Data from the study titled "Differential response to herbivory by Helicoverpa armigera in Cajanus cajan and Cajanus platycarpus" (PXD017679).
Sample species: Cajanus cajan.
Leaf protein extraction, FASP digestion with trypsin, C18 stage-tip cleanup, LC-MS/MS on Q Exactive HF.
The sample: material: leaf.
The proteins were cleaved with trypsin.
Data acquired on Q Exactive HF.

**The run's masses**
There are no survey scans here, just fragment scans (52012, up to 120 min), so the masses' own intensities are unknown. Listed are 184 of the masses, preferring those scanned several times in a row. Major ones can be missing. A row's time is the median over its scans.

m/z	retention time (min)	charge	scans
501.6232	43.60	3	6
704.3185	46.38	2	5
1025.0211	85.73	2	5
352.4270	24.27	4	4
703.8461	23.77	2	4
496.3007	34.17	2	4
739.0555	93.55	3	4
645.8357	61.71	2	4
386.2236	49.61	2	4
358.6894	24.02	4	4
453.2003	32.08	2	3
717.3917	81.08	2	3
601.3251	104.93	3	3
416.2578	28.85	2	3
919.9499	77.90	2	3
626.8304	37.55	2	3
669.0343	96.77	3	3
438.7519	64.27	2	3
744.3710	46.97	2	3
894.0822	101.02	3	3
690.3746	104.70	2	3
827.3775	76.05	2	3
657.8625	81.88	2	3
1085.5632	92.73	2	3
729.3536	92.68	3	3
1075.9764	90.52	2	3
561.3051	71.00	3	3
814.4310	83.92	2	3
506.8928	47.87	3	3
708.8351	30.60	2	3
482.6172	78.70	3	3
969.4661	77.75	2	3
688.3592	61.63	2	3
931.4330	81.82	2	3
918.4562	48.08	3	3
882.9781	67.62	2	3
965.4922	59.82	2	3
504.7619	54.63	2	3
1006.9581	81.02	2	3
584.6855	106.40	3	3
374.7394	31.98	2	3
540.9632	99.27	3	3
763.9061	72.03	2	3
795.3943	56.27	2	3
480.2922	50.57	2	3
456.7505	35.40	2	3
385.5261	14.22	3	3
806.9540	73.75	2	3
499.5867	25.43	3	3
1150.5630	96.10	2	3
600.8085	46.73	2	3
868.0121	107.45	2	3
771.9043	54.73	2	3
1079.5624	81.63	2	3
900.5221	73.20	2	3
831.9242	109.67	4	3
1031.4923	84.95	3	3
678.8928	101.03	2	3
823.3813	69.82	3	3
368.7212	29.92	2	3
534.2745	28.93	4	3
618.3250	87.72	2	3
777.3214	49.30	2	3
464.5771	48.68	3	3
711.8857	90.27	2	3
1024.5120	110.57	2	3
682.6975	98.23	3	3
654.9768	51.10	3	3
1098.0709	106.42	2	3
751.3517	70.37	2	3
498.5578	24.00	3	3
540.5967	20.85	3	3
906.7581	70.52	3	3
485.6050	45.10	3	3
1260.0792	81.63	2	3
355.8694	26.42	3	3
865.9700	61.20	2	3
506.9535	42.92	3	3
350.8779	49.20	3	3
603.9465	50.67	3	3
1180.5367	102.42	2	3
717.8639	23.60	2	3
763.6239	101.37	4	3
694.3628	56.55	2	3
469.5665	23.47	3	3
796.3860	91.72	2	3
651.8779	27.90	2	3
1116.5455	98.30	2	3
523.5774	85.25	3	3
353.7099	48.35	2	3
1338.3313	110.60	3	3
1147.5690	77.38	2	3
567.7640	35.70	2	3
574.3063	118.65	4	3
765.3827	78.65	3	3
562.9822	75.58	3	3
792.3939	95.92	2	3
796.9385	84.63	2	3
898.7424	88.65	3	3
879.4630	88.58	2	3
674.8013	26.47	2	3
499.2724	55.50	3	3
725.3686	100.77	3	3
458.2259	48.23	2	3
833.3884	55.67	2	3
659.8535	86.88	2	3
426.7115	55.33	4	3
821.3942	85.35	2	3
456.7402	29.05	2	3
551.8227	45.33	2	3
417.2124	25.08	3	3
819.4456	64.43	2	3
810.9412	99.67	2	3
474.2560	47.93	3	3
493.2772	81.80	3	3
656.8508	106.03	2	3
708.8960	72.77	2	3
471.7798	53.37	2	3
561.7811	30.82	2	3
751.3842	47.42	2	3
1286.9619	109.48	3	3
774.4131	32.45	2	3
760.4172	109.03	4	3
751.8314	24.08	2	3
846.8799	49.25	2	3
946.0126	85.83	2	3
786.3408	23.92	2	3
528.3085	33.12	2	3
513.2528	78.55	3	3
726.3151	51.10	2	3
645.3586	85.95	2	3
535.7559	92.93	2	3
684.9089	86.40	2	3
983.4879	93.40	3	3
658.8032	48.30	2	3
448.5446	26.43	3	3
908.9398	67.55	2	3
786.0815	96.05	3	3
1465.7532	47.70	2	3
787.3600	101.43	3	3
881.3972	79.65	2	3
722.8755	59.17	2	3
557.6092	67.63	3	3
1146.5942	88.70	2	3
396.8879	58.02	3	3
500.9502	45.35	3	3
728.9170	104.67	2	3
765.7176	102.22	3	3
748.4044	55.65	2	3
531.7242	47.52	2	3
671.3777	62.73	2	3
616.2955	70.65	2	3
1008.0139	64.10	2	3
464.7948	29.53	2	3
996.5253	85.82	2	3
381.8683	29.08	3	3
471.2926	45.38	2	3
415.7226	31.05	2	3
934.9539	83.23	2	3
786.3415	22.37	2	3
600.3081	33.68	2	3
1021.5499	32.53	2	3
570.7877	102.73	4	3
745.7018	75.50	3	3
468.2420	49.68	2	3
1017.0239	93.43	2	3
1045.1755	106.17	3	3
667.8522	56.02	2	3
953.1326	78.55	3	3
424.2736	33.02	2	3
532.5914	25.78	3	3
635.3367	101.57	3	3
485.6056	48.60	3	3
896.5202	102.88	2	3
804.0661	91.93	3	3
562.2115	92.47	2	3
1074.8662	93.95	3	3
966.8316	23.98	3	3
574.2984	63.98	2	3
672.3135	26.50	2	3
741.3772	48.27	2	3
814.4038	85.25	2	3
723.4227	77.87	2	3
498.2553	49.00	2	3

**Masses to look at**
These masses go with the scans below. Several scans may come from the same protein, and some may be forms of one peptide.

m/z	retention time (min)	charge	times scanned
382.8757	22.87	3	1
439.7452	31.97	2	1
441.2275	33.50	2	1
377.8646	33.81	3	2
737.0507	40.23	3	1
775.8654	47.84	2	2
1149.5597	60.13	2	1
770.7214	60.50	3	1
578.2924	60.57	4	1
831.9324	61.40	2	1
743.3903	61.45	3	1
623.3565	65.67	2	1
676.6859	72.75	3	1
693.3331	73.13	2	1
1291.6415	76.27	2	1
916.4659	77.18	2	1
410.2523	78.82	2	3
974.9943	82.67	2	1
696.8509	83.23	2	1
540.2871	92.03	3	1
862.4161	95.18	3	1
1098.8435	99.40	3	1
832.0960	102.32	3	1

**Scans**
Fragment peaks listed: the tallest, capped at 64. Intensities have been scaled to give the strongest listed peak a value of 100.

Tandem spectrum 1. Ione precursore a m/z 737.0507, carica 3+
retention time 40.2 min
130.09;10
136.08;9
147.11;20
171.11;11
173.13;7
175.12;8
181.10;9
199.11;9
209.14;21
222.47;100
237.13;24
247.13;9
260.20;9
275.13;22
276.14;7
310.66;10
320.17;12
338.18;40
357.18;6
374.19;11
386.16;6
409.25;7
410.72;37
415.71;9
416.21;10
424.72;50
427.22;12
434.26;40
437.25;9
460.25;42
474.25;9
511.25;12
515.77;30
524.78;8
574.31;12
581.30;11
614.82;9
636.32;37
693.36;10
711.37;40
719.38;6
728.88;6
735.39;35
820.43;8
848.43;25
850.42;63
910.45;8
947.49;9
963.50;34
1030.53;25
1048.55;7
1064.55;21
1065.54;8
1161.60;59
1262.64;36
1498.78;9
Peak identities: 130.09: y1-NH3, 147.11: y1, 171.11: internal-TP-CO, 173.13: a2, 181.10: internal-TP-H2O, 199.11: internal-TP, 209.14: internal-HV-CO, 237.13: internal-HV, 247.13: internal-HH-CO, 260.20: y2, 275.13: internal-HH, 320.17: b3-H2O, 338.18: b3, 374.19: internal-HVH, 409.25: a4, 415.71: b7-H2O 2+, 424.72: b7 2+, 427.22: internal-PTID, 434.26: y4, 437.25: b4, 474.25: b8 2+, 511.25: internal-HVHH, 515.77: b9-H2O 2+, 524.78: b9 2+, 574.31: b5, 581.30: y11 2+, 614.82: b11-H2O 2+, 636.32: y6, 693.36: b6-H2O, 711.37: b6, 728.88: b13-H2O 2+, 735.39: y7, 820.43: a7, 848.43: b7, 850.42: y8, 947.49: b8, 963.50: y9, 1030.53: b9-H2O, 1048.55: b9, 1064.55: y10, 1161.60: y11, 1262.64: y12, 1498.78: y14
ID: VTHVHHHVTPTIDVSDSSLK 0.99

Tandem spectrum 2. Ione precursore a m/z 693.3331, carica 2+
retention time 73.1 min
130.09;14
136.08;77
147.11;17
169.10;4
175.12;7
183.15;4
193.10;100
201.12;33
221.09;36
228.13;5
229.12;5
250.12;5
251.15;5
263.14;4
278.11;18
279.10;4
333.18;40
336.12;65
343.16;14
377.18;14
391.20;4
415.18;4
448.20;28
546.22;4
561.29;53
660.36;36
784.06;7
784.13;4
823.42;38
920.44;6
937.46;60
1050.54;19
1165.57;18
Peak identities: 130.09: y1-NH3, 136.08: Imm-Y, 147.11: y1, 193.10: a2, 201.12: internal-DI-CO, 221.09: b2, 228.13: internal-IN, 229.12: internal-DI, 250.12: internal-NY-CO, 263.14: internal-YV, 278.11: internal-NY, 279.10: internal-YD, 333.18: y3, 336.12: b3, 343.16: internal-DIN, 377.18: internal-NYV, 391.20: internal-INY, 415.18: internal-LDGE, 448.20: y4, 546.22: b5-NH3, 561.29: y5, 660.36: y6, 823.42: y7, 937.46: y8, 1050.54: y9, 1165.57: y10
ID: GYDINYVLDGEK 0.99

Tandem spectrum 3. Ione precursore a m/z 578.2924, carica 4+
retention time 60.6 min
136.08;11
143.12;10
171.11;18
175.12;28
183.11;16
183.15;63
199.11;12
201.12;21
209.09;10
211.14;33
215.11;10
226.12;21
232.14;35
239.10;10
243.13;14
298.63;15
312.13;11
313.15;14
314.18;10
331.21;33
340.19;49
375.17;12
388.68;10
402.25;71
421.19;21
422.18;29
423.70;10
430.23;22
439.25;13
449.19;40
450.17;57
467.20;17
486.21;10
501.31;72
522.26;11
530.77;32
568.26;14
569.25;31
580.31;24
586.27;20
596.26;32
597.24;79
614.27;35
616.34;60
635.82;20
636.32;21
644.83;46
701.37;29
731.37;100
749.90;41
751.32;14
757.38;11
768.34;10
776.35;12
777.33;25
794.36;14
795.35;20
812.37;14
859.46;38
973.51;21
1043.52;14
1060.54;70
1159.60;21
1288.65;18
Peak identities: 143.12: internal-VA-CO, 171.11: internal-VA, 175.12: y1, 183.15: internal-PL-CO, 199.11: internal-PT, 211.14: internal-PL, 215.11: y2-NH3, 232.14: y2, 243.13: internal-LE, 298.63: b5-H2O 2+, 312.13: b3-H2O, 314.18: y3-NH3, 331.21: y3, 340.19: internal-PLE, 402.25: y4, 430.23: y8 2+, 439.25: internal-PLEV, 449.19: b4-H2O, 450.17: b4-NH3, 467.20: b4, 486.21: internal-SNHF, 501.31: y5, 522.26: y10-NH3 2+, 530.77: y10 2+, 580.31: y11 2+, 586.27: a5, 596.26: b5-H2O, 597.24: b5-NH3, 614.27: b5, 616.34: y6, 635.82: y12-H2O 2+, 636.32: y12-NH3 2+, 644.83: y12 2+, 701.37: y13 2+, 731.37: y7, 749.90: y14 2+, 794.36: b7-H2O, 795.35: b7-NH3, 812.37: b7, 859.46: y8, 973.51: y9, 1043.52: y10-NH3, 1060.54: y10, 1159.60: y11, 1288.65: y12
ID: QSNHFPTPLEVSNKDDVAVGR 0.99

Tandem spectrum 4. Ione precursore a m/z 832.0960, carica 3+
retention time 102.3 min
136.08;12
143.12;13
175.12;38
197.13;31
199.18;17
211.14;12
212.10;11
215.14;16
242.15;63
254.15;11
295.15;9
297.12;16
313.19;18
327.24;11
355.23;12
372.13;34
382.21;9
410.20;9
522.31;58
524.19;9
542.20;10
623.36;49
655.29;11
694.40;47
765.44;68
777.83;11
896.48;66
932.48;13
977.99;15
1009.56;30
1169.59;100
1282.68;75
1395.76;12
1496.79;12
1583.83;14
Peak identities: 175.12: y1, 197.13: internal-TI-H2O, 211.14: internal-PL, 212.10: internal-NP, 215.14: internal-TI, 242.15: b3, 295.15: y2-NH3, 327.24: a4, 355.23: b4, 372.13: internal-PNC[Carbamidomethyl], 522.31: y4, 623.36: y5, 694.40: y6, 765.44: y7, 896.48: y8, 977.99: y17 2+, 1009.56: y9, 1169.59: y10, 1282.68: y11, 1395.76: y12, 1583.83: y14
ID: GALIANPNC[Carbamidomethyl]STIIC[Carbamidomethyl]LMAATPLHR 0.99

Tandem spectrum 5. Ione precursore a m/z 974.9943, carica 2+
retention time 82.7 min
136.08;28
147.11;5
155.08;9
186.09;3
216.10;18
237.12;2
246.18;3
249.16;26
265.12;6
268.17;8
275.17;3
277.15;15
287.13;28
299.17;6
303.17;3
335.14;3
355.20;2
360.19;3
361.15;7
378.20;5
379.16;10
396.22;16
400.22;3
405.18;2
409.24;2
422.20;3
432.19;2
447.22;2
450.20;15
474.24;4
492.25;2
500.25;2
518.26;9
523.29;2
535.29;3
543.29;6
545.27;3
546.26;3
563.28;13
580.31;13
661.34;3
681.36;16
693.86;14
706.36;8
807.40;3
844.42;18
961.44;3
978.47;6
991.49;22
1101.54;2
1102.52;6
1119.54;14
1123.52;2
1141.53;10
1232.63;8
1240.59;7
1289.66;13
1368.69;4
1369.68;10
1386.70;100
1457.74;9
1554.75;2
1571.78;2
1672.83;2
Peak identities: 136.08: Imm-Y, 147.11: y1, 155.08: internal-PG, 186.09: internal-NA, 216.10: internal-TN, 237.12: internal-YT-CO, 246.18: y2, 249.16: a2, 265.12: internal-YT, 268.17: internal-PGL, 277.15: b2, 287.13: internal-TNA, 299.17: internal-GLQ, 335.14: internal-GNY, 360.19: b3-H2O, 361.15: internal-YTN-H2O, 378.20: b3, 379.16: internal-YTN, 396.22: internal-PGLQ, 409.24: y3, 450.20: internal-YTNA, 474.24: b4-H2O, 492.25: b4, 523.29: y4, 535.29: a5, 543.29: internal-PGLQF, 545.27: b5-H2O, 546.26: b5-NH3, 563.28: b5, 580.31: y5, 681.36: y6, 693.86: y12 2+, 706.36: internal-PGLQFY, 844.42: y7, 991.49: y8, 1101.54: y9-H2O, 1102.52: y9-NH3, 1119.54: y9, 1232.63: y10, 1289.66: y11, 1368.69: y12-H2O, 1369.68: b12, 1386.70: y12, 1457.74: y13, 1554.75: y14-NH3, 1571.78: y14, 1672.83: y15
ID: LYTNAPGLQFYTGNYVK 0.99

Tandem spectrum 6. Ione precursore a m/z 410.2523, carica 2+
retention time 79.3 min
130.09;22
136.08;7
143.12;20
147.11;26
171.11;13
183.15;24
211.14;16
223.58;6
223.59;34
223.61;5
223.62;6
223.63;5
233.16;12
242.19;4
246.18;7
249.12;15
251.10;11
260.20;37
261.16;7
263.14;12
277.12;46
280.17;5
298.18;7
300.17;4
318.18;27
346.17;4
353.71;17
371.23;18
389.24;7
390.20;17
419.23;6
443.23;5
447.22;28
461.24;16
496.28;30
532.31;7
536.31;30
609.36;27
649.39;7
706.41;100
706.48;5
Peak identities: 130.09: y1-NH3, 143.12: a2, 147.11: y1, 171.11: b2, 233.16: internal-IF-CO, 242.19: y2-H2O, 249.12: internal-FE-CO, 260.20: y2, 261.16: internal-IF, 277.12: internal-FE, 318.18: internal-GIF, 353.71: y6 2+, 371.23: y3-H2O, 389.24: y3, 390.20: internal-IFE, 447.22: internal-GIFE, 536.31: y4, 649.39: y5, 706.41: y6
ID: IGIFELK 0.99

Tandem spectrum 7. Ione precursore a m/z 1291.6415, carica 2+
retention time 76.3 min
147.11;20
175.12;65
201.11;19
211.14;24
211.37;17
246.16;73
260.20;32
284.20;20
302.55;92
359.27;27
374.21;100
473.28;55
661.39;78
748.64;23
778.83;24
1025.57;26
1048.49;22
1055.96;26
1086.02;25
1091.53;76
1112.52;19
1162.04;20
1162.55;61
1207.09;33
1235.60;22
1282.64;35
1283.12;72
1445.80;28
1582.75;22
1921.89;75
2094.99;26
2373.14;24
Peak identities: nothing assigned
ID: no confident match

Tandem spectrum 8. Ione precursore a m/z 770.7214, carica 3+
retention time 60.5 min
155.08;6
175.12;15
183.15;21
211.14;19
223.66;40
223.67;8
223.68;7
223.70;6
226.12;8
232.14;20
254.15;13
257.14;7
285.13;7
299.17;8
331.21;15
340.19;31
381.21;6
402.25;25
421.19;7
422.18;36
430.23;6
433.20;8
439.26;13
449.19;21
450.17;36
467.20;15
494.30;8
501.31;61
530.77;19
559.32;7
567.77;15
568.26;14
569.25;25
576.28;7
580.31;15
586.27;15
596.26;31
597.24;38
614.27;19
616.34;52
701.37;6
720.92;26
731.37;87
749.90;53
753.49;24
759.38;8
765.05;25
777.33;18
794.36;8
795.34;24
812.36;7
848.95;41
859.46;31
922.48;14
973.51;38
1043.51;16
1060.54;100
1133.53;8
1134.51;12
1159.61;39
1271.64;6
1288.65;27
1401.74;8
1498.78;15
The same neutral mass as scan 3, at another charge and at about the same time. Shared peaks include that scan's y9, y10, y10 2+, y11, y11 2+, y12, y13 2+ and y14 2+.
Peak identities: 175.12: y1, 183.15: internal-PL-CO, 211.14: internal-PL, 232.14: y2, 257.14: internal-HF-CO, 285.13: internal-HF, 331.21: y3, 340.19: internal-PLE, 402.25: y4, 430.23: y8 2+, 439.26: internal-PLEV, 449.19: b4-H2O, 450.17: b4-NH3, 467.20: b4, 501.31: y5, 530.77: y10 2+, 576.28: b10 2+, 580.31: y11 2+, 586.27: a5, 596.26: b5-H2O, 597.24: b5-NH3, 614.27: b5, 616.34: y6, 701.37: y13 2+, 731.37: y7, 749.90: y14 2+, 765.05: precursor-NH3 3+, 794.36: b7-H2O, 795.34: b7-NH3, 812.36: b7, 848.95: y16 2+, 859.46: y8, 922.48: y17 2+, 973.51: y9, 1043.51: y10-NH3, 1060.54: y10, 1133.53: b10-H2O, 1134.51: b10-NH3, 1159.61: y11, 1288.65: y12, 1401.74: y13, 1498.78: y14
ID: QSNHFPTPLEVSNKDDVAVGR 0.99

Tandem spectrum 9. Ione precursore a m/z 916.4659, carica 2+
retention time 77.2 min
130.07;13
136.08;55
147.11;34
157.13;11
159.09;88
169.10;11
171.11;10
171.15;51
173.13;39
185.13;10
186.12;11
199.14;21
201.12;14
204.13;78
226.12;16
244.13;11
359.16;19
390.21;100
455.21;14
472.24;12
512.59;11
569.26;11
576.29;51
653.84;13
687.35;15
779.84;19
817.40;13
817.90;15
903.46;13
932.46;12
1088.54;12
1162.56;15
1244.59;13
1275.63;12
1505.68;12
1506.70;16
Peak identities: 147.11: y1, 159.09: Imm-W, 171.15: a2, 186.12: y2-H2O, 199.14: b2, 204.13: y2, 244.13: internal-KD, 359.16: internal-KDD, 390.21: y3, 472.24: internal-KDDL, 576.29: y4, 817.40: y13 2+, 817.90: y13 2+ iso1, 932.46: y7, 1162.56: y9, 1275.63: y10, 1505.68: y12
ID: VVKDDLTENELWWGK 0.99

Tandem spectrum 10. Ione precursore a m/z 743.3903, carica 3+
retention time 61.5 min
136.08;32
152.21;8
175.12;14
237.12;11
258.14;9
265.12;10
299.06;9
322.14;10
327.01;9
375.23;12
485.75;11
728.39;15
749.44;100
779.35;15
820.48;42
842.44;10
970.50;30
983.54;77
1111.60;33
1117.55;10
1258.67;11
Peak identities: 136.08: Imm-Y, 175.12: y1, 375.23: y6 2+, 485.75: b9 2+, 728.39: b7, 749.44: y6, 820.48: y7, 842.44: b8, 970.50: b9, 983.54: y8, 1111.60: y9, 1117.55: b10, 1258.67: y10
ID: KAAEQSLNQFQYAPQHLVR 0.90

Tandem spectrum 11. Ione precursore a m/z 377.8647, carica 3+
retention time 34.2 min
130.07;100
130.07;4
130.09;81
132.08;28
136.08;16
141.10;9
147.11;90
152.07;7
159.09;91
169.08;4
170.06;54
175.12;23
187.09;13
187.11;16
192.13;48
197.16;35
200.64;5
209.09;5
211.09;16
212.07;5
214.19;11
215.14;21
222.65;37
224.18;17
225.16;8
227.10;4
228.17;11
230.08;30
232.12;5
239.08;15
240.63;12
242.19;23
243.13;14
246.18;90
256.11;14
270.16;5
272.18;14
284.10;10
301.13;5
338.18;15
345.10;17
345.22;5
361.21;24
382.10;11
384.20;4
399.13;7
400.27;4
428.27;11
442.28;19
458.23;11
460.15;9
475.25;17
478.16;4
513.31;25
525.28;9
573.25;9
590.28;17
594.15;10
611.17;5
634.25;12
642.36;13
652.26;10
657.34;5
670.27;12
Peak identities: 130.09: y1-NH3, 147.11: y1, 159.09: Imm-W, 214.19: a2, 224.18: b2-H2O, 225.16: b2-NH3, 228.17: y2-H2O, 230.08: internal-ND, 242.19: b2, 246.18: y2, 301.13: internal-WN, 345.10: internal-DND, 361.21: y3, 400.27: a3, 428.27: b3, 458.23: y4-NH3, 475.25: y4, 525.28: b4-NH3, 573.25: y5-NH3, 590.28: y5, 657.34: b5
ID: KIWNDNDVK 0.99

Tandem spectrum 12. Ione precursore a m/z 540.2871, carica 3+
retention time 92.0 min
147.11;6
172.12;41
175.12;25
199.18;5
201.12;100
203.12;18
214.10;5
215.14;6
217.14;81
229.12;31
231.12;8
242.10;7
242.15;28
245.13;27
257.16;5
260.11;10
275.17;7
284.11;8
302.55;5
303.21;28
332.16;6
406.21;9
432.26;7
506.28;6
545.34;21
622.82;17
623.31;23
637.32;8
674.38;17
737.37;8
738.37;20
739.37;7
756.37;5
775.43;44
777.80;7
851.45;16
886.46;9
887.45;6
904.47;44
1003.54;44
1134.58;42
Peak identities: nothing assigned
ID: no reliable match

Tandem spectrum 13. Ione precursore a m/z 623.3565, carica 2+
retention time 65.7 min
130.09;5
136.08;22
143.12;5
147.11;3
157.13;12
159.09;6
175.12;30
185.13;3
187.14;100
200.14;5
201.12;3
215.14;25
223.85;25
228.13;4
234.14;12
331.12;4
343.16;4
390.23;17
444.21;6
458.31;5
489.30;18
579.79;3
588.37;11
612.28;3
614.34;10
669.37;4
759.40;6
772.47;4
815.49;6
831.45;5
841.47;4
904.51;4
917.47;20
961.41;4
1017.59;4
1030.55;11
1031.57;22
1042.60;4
Peak identities: 130.09: y1-NH3, 147.11: y1, 187.14: a2, 200.14: internal-NL-CO, 215.14: b2, 228.13: internal-NL, 234.14: y2, 331.12: internal-TDN, 343.16: internal-DNL, 390.23: y4, 444.21: internal-LTDN, 489.30: y5, 588.37: y6, 815.49: y8, 1031.57: y10
ID: TLTDNLVVGVSK 0.99

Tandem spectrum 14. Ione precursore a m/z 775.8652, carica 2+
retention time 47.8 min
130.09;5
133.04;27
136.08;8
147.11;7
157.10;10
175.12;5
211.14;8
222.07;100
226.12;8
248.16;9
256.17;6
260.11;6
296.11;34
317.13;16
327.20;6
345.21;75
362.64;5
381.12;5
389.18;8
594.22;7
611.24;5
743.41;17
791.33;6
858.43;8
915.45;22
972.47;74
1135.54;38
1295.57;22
Peak identities: nothing assigned
ID: not identified

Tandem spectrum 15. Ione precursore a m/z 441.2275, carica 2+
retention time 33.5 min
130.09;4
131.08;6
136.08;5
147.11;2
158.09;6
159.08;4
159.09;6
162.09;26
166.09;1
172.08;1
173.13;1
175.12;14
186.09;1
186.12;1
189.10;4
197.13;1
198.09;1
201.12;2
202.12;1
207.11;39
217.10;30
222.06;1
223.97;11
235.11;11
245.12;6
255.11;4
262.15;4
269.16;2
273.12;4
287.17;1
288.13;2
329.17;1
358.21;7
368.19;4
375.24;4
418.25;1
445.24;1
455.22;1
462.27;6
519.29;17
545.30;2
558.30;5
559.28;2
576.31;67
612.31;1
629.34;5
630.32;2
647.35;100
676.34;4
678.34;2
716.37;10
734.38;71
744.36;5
Peak identities: 131.08: internal-SA-CO, 158.09: y1-NH3, 159.08: internal-SA, 173.13: internal-SI-CO, 175.12: y1, 186.09: internal-AGG, 201.12: internal-SI, 207.11: a2, 217.10: b2-H2O, 235.11: b2, 245.12: y2-NH3, 262.15: y2, 273.12: internal-SAGG, 288.13: b3-H2O, 358.21: y3-NH3, 375.24: y3, 445.24: y4-NH3, 462.27: y4, 519.29: y5, 558.30: y6-H2O, 559.28: y6-NH3, 576.31: y6, 629.34: y7-H2O, 630.32: y7-NH3, 647.35: y7, 716.37: y8-H2O, 734.38: y8
ID: FSAGGSISR 0.99

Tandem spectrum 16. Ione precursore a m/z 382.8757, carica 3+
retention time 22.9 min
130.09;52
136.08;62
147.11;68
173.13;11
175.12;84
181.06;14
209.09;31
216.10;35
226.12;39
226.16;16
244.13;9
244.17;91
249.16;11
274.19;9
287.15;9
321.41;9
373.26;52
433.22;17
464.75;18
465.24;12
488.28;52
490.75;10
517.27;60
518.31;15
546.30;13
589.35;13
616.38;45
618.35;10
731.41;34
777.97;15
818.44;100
Peak identities: 173.13: a2, 175.12: y1, 216.10: internal-SQ, 244.13: internal-DK, 274.19: y2, 373.26: y3, 464.75: y8-H2O 2+, 465.24: y8-NH3 2+, 488.28: y4, 517.27: y9 2+, 616.38: y5, 731.41: y6, 818.44: y7
ID: ISQSDKDVVR 0.99

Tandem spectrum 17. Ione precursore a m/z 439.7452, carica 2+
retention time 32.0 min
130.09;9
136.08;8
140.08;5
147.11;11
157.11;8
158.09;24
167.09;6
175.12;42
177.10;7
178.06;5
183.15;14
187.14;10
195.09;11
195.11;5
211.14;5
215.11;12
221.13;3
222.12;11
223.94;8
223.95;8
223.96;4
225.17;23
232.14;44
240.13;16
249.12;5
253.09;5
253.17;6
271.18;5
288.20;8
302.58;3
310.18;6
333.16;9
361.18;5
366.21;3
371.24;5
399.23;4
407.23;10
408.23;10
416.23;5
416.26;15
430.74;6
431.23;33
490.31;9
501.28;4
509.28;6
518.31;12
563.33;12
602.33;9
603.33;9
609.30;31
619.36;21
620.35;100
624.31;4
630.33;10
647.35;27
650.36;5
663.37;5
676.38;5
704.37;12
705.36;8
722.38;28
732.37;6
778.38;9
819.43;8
Peak identities: 157.11: y1-H2O, 158.09: y1-NH3, 175.12: y1, 215.11: y2-NH3, 232.14: y2, 253.17: b2-NH3, 361.18: y3, 371.24: b3, 430.74: precursor-H2O 2+, 431.23: precursor-NH3 2+, 490.31: a4, 501.28: b4-NH3, 518.31: b4, 609.30: y5, 619.36: a5, 630.33: b5-NH3, 647.35: b5, 676.38: a6, 704.37: b6, 705.36: y6-NH3, 722.38: y6
ID: RITFEGR 0.99

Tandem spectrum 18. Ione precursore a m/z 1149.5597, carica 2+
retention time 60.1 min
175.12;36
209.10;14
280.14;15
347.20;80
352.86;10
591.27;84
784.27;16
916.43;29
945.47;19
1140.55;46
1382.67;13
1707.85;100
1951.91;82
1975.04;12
Peak identities: 175.12: y1, 209.10: b2, 280.14: b3, 347.20: y3, 591.27: y5, 916.43: y8, 945.47: y16 2+, 1140.55: precursor-H2O 2+, 1382.67: b12, 1707.85: b15, 1951.91: b17
ID: AHAESVNLQFERPLDEDTAR 0.90

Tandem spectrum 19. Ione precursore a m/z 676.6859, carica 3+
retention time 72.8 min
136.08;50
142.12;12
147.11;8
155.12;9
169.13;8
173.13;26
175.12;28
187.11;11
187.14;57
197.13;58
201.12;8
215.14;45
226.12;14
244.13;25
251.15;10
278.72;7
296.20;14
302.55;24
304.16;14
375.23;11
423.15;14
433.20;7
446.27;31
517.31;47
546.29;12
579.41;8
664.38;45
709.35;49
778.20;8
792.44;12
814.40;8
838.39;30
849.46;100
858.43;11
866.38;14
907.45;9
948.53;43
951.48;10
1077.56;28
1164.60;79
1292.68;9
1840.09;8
Peak identities: 136.08: Imm-Y, 173.13: internal-TV-CO, 175.12: y1, 187.11: internal-VS, 187.14: a2, 197.13: b2-H2O, 201.12: internal-TV, 215.14: b2, 244.13: internal-DK, 296.20: b3-H2O, 375.23: y3, 423.15: internal-SGYD, 446.27: y4, 517.31: y5, 664.38: y6, 792.44: y7, 814.40: y15 2+, 849.46: y8, 907.45: y17 2+, 948.53: y9, 951.48: b9, 1077.56: y10, 1164.60: y11, 1292.68: y12
ID: ITVSGYDKSEVGQFAASIR 0.99
Probable co-eluting peptide: ITLHLKEDQLEYLEER, 3+, precursor 677.02. Ions: 304.16: y2, 433.20: y3, 546.29: y4, 709.35: y5, 838.39: y6

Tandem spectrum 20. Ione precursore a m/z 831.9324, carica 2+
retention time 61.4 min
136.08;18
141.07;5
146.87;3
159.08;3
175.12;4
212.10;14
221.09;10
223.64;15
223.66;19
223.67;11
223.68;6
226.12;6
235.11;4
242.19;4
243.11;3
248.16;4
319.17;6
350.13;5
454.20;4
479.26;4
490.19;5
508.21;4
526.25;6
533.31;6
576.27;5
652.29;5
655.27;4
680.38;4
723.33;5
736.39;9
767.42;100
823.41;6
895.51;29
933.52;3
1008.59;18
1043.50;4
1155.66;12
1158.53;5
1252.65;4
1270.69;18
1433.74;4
Peak identities: 136.08: Imm-Y, 141.07: b2-H2O, 159.08: b2, 175.12: y1, 212.10: b3-H2O, 235.11: internal-AY, 242.19: internal-LK, 319.17: y3, 350.13: internal-AYD, 490.19: b5-H2O, 508.21: b5, 533.31: y5, 655.27: b6, 767.42: y7, 895.51: y8, 1008.59: y9, 1155.66: y10, 1270.69: y11
ID: GTAYDFLKPHTIGSR 0.99
Probable co-eluting peptide: YGANVDGYSPIYDTK, 2+, precursor 831.89. Ions: 221.09: b2, 248.16: y2, 526.25: y4, 736.39: y6, 1043.50: y9, 1158.53: y10

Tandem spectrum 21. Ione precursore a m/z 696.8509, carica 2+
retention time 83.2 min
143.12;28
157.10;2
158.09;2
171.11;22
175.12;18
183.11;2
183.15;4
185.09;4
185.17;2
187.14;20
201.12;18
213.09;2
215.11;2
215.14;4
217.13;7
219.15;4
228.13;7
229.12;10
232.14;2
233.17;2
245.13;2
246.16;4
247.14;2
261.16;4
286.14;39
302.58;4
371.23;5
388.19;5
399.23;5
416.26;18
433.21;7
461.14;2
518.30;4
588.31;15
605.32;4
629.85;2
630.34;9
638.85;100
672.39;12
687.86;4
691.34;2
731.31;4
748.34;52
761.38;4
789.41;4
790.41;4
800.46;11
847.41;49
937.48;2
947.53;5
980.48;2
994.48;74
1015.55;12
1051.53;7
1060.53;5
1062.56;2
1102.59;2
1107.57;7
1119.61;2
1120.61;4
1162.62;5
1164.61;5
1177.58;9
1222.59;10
Peak identities: 143.12: a2, 158.09: y1-NH3, 171.11: b2, 175.12: y1, 201.12: internal-LD-CO, 219.15: internal-FV-CO, 229.12: internal-LD, 233.17: internal-IF-CO, 247.14: internal-FV, 261.16: internal-IF, 286.14: b3, 371.23: a4, 399.23: b4, 416.26: y3, 461.14: internal-C[Carbamidomethyl]GDQ, 588.31: y5, 731.31: y6-NH3, 748.34: y6, 847.41: y7, 994.48: y8, 1107.57: y9, 1222.59: y10
ID: GLDIFVC[Carbamidomethyl]GDQIR 0.99

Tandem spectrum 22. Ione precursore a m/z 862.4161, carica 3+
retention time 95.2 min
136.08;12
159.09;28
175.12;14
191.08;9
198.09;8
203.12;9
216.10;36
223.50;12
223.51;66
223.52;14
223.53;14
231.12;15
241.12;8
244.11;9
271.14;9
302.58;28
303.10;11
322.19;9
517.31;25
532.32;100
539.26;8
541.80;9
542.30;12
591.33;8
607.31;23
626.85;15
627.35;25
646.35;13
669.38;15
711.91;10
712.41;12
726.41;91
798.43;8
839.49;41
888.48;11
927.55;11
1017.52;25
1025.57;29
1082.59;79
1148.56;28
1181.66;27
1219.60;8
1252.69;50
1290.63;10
Peak identities: 136.08: Imm-Y, 175.12: y1, 203.12: a2, 231.12: b2, 517.31: y4, 646.35: y5, 888.48: y7, 1017.52: y8, 1148.56: y9, 1219.60: y10, 1290.63: y11
ID: MVVSTYQAASGAGAAAMEELELQTR as its M+1 isotope 0.85

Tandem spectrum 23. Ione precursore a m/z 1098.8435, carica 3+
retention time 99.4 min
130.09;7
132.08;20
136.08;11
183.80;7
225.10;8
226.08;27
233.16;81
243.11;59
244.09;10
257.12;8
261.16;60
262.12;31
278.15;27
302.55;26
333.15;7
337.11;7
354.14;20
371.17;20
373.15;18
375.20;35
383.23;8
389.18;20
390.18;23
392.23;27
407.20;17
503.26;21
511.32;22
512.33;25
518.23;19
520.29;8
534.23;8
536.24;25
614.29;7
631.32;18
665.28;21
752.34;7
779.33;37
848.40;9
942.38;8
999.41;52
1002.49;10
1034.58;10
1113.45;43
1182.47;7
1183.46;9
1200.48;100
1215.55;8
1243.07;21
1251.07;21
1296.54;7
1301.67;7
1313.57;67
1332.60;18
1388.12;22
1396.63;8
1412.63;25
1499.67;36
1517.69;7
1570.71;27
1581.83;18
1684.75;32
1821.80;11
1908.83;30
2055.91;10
Peak identities: 130.09: y1-NH3, 136.08: Imm-Y, 225.10: internal-SH, 226.08: internal-NE-H2O, 233.16: a2, 243.11: internal-NQ, 244.09: internal-NE, 257.12: internal-QQ, 261.16: b2, 262.12: internal-FN, 278.15: y2, 333.15: internal-AFN, 371.17: internal-NQQ, 375.20: b3, 389.18: y3-H2O, 390.18: internal-FNQ, 407.20: y3, 503.26: b4, 518.23: y4-H2O, 534.23: internal-NQQY, 536.24: y4, 614.29: b5-NH3, 631.32: b5, 665.28: y5, 779.33: y6, 848.40: b7-NH3, 942.38: y7, 999.41: y8, 1113.45: y9, 1182.47: y10-H2O, 1183.46: y10-NH3, 1200.48: y10, 1215.55: y21 2+, 1251.07: y22 2+, 1296.54: y11-NH3, 1313.57: y11, 1332.60: y23 2+, 1388.12: y24-NH3 2+, 1396.63: y24 2+, 1412.63: y12, 1499.67: y13, 1517.69: y26 2+, 1570.71: y14, 1684.75: y15, 1821.80: y16, 1908.83: y17, 2055.91: y18
ID: IFNQQYAFNLFSHNASVLSNGYNEEEMK 0.99

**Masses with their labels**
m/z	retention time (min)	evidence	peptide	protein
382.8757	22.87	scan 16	ISQSDKDVVR	Importin-7 isogeny (A0A151TCS0)
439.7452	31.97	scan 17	RITFEGR	aspartate-semialdehyde dehydrogenase (A0A151T381)
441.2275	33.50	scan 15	FSAGGSISR	aspartate-semialdehyde dehydrogenase (A0A151T381)
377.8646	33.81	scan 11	KIWNDNDVK	aspartate-semialdehyde dehydrogenase (A0A151T381)
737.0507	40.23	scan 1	VTHVHHHVTPTIDVSDSSLK	phosphoenolpyruvate carboxykinase (ATP) (A0A151TH73)
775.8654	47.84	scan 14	unassigned	-
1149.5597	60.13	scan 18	AHAESVNLQFERPLDEDTAR	aspartate-semialdehyde dehydrogenase (A0A151T381)
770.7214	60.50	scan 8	QSNHFPTPLEVSNKDDVAVGR	aspartate-semialdehyde dehydrogenase (A0A151T381)
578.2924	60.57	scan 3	QSNHFPTPLEVSNKDDVAVGR	aspartate-semialdehyde dehydrogenase (A0A151T381)
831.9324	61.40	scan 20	GTAYDFLKPHTIGSR	Aldose 1-epimerase (A0A151TQQ3)
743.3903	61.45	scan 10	KAAEQSLNQFQYAPQHLVR	Importin-7 isogeny (A0A151TCS0)
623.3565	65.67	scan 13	TLTDNLVVGVSK	Large ribosomal subunit protein uL6c (A0A151R537)
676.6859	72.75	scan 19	ITVSGYDKSEVGQFAASIR	Large ribosomal subunit protein uL6c (A0A151R537)
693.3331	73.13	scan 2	GYDINYVLDGEK	Aldose 1-epimerase (A0A151TQQ3)
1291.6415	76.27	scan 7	unassigned	-
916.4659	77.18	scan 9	VVKDDLTENELWWGK	phosphoenolpyruvate carboxykinase (ATP) (A0A151TH73)
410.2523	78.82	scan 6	IGIFELK	Aldose 1-epimerase (A0A151TQQ3)
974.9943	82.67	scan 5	LYTNAPGLQFYTGNYVK	Aldose 1-epimerase (A0A151TQQ3)
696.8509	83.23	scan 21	GLDIFVC[Carbamidomethyl]GDQIR	aspartate-semialdehyde dehydrogenase (A0A151T381)
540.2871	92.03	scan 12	unassigned	-
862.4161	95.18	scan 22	MVVSTYQAASGAGAAAMEELELQTR as its M+1 isotope	aspartate-semialdehyde dehydrogenase (A0A151T381)
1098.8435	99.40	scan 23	IFNQQYAFNLFSHNASVLSNGYNEEEMK	aspartate-semialdehyde dehydrogenase (A0A151T381)
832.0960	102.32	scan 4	GALIANPNC[Carbamidomethyl]STIIC[Carbamidomethyl]LMAATPLHR	aspartate-semialdehyde dehydrogenase (A0A151T381)

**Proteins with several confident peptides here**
- Scans 1 and 9: 2 peptides of phosphoenolpyruvate carboxykinase (ATP) (KK1_012684, A0A151TH73). These scans cover residues 117-136 and 185-199 of its 661 residues.
- Scans 2, 5, 6 and 20: 4 peptides of Aldose 1-epimerase (KK1_008485, A0A151TQQ3). These scans cover residues 28-34, 235-249, 258-269 and 290-306 of its 363 residues.
- Scans 3, 4, 8, 11, 15, 17, 18, 21, 22 and 23: 9 peptides of aspartate-semialdehyde dehydrogenase (KK1_015996, A0A151T381). These scans cover residues 81-87, 107-115, 163-185, 192-216, 228-255, 262-270, 283-302, 318-338 and 350-361 of its 376 residues.
- Scans 10 and 16: 2 peptides of Importin-7 isogeny (KK1_019460, A0A151TCS0). These scans cover residues 22-40 and 81-90 of its 1057 residues.
- Scans 13 and 19: 2 peptides of Large ribosomal subunit protein uL6c (KK1_041140, A0A151R537). These scans cover residues 116-127 and 177-195 of its 226 residues.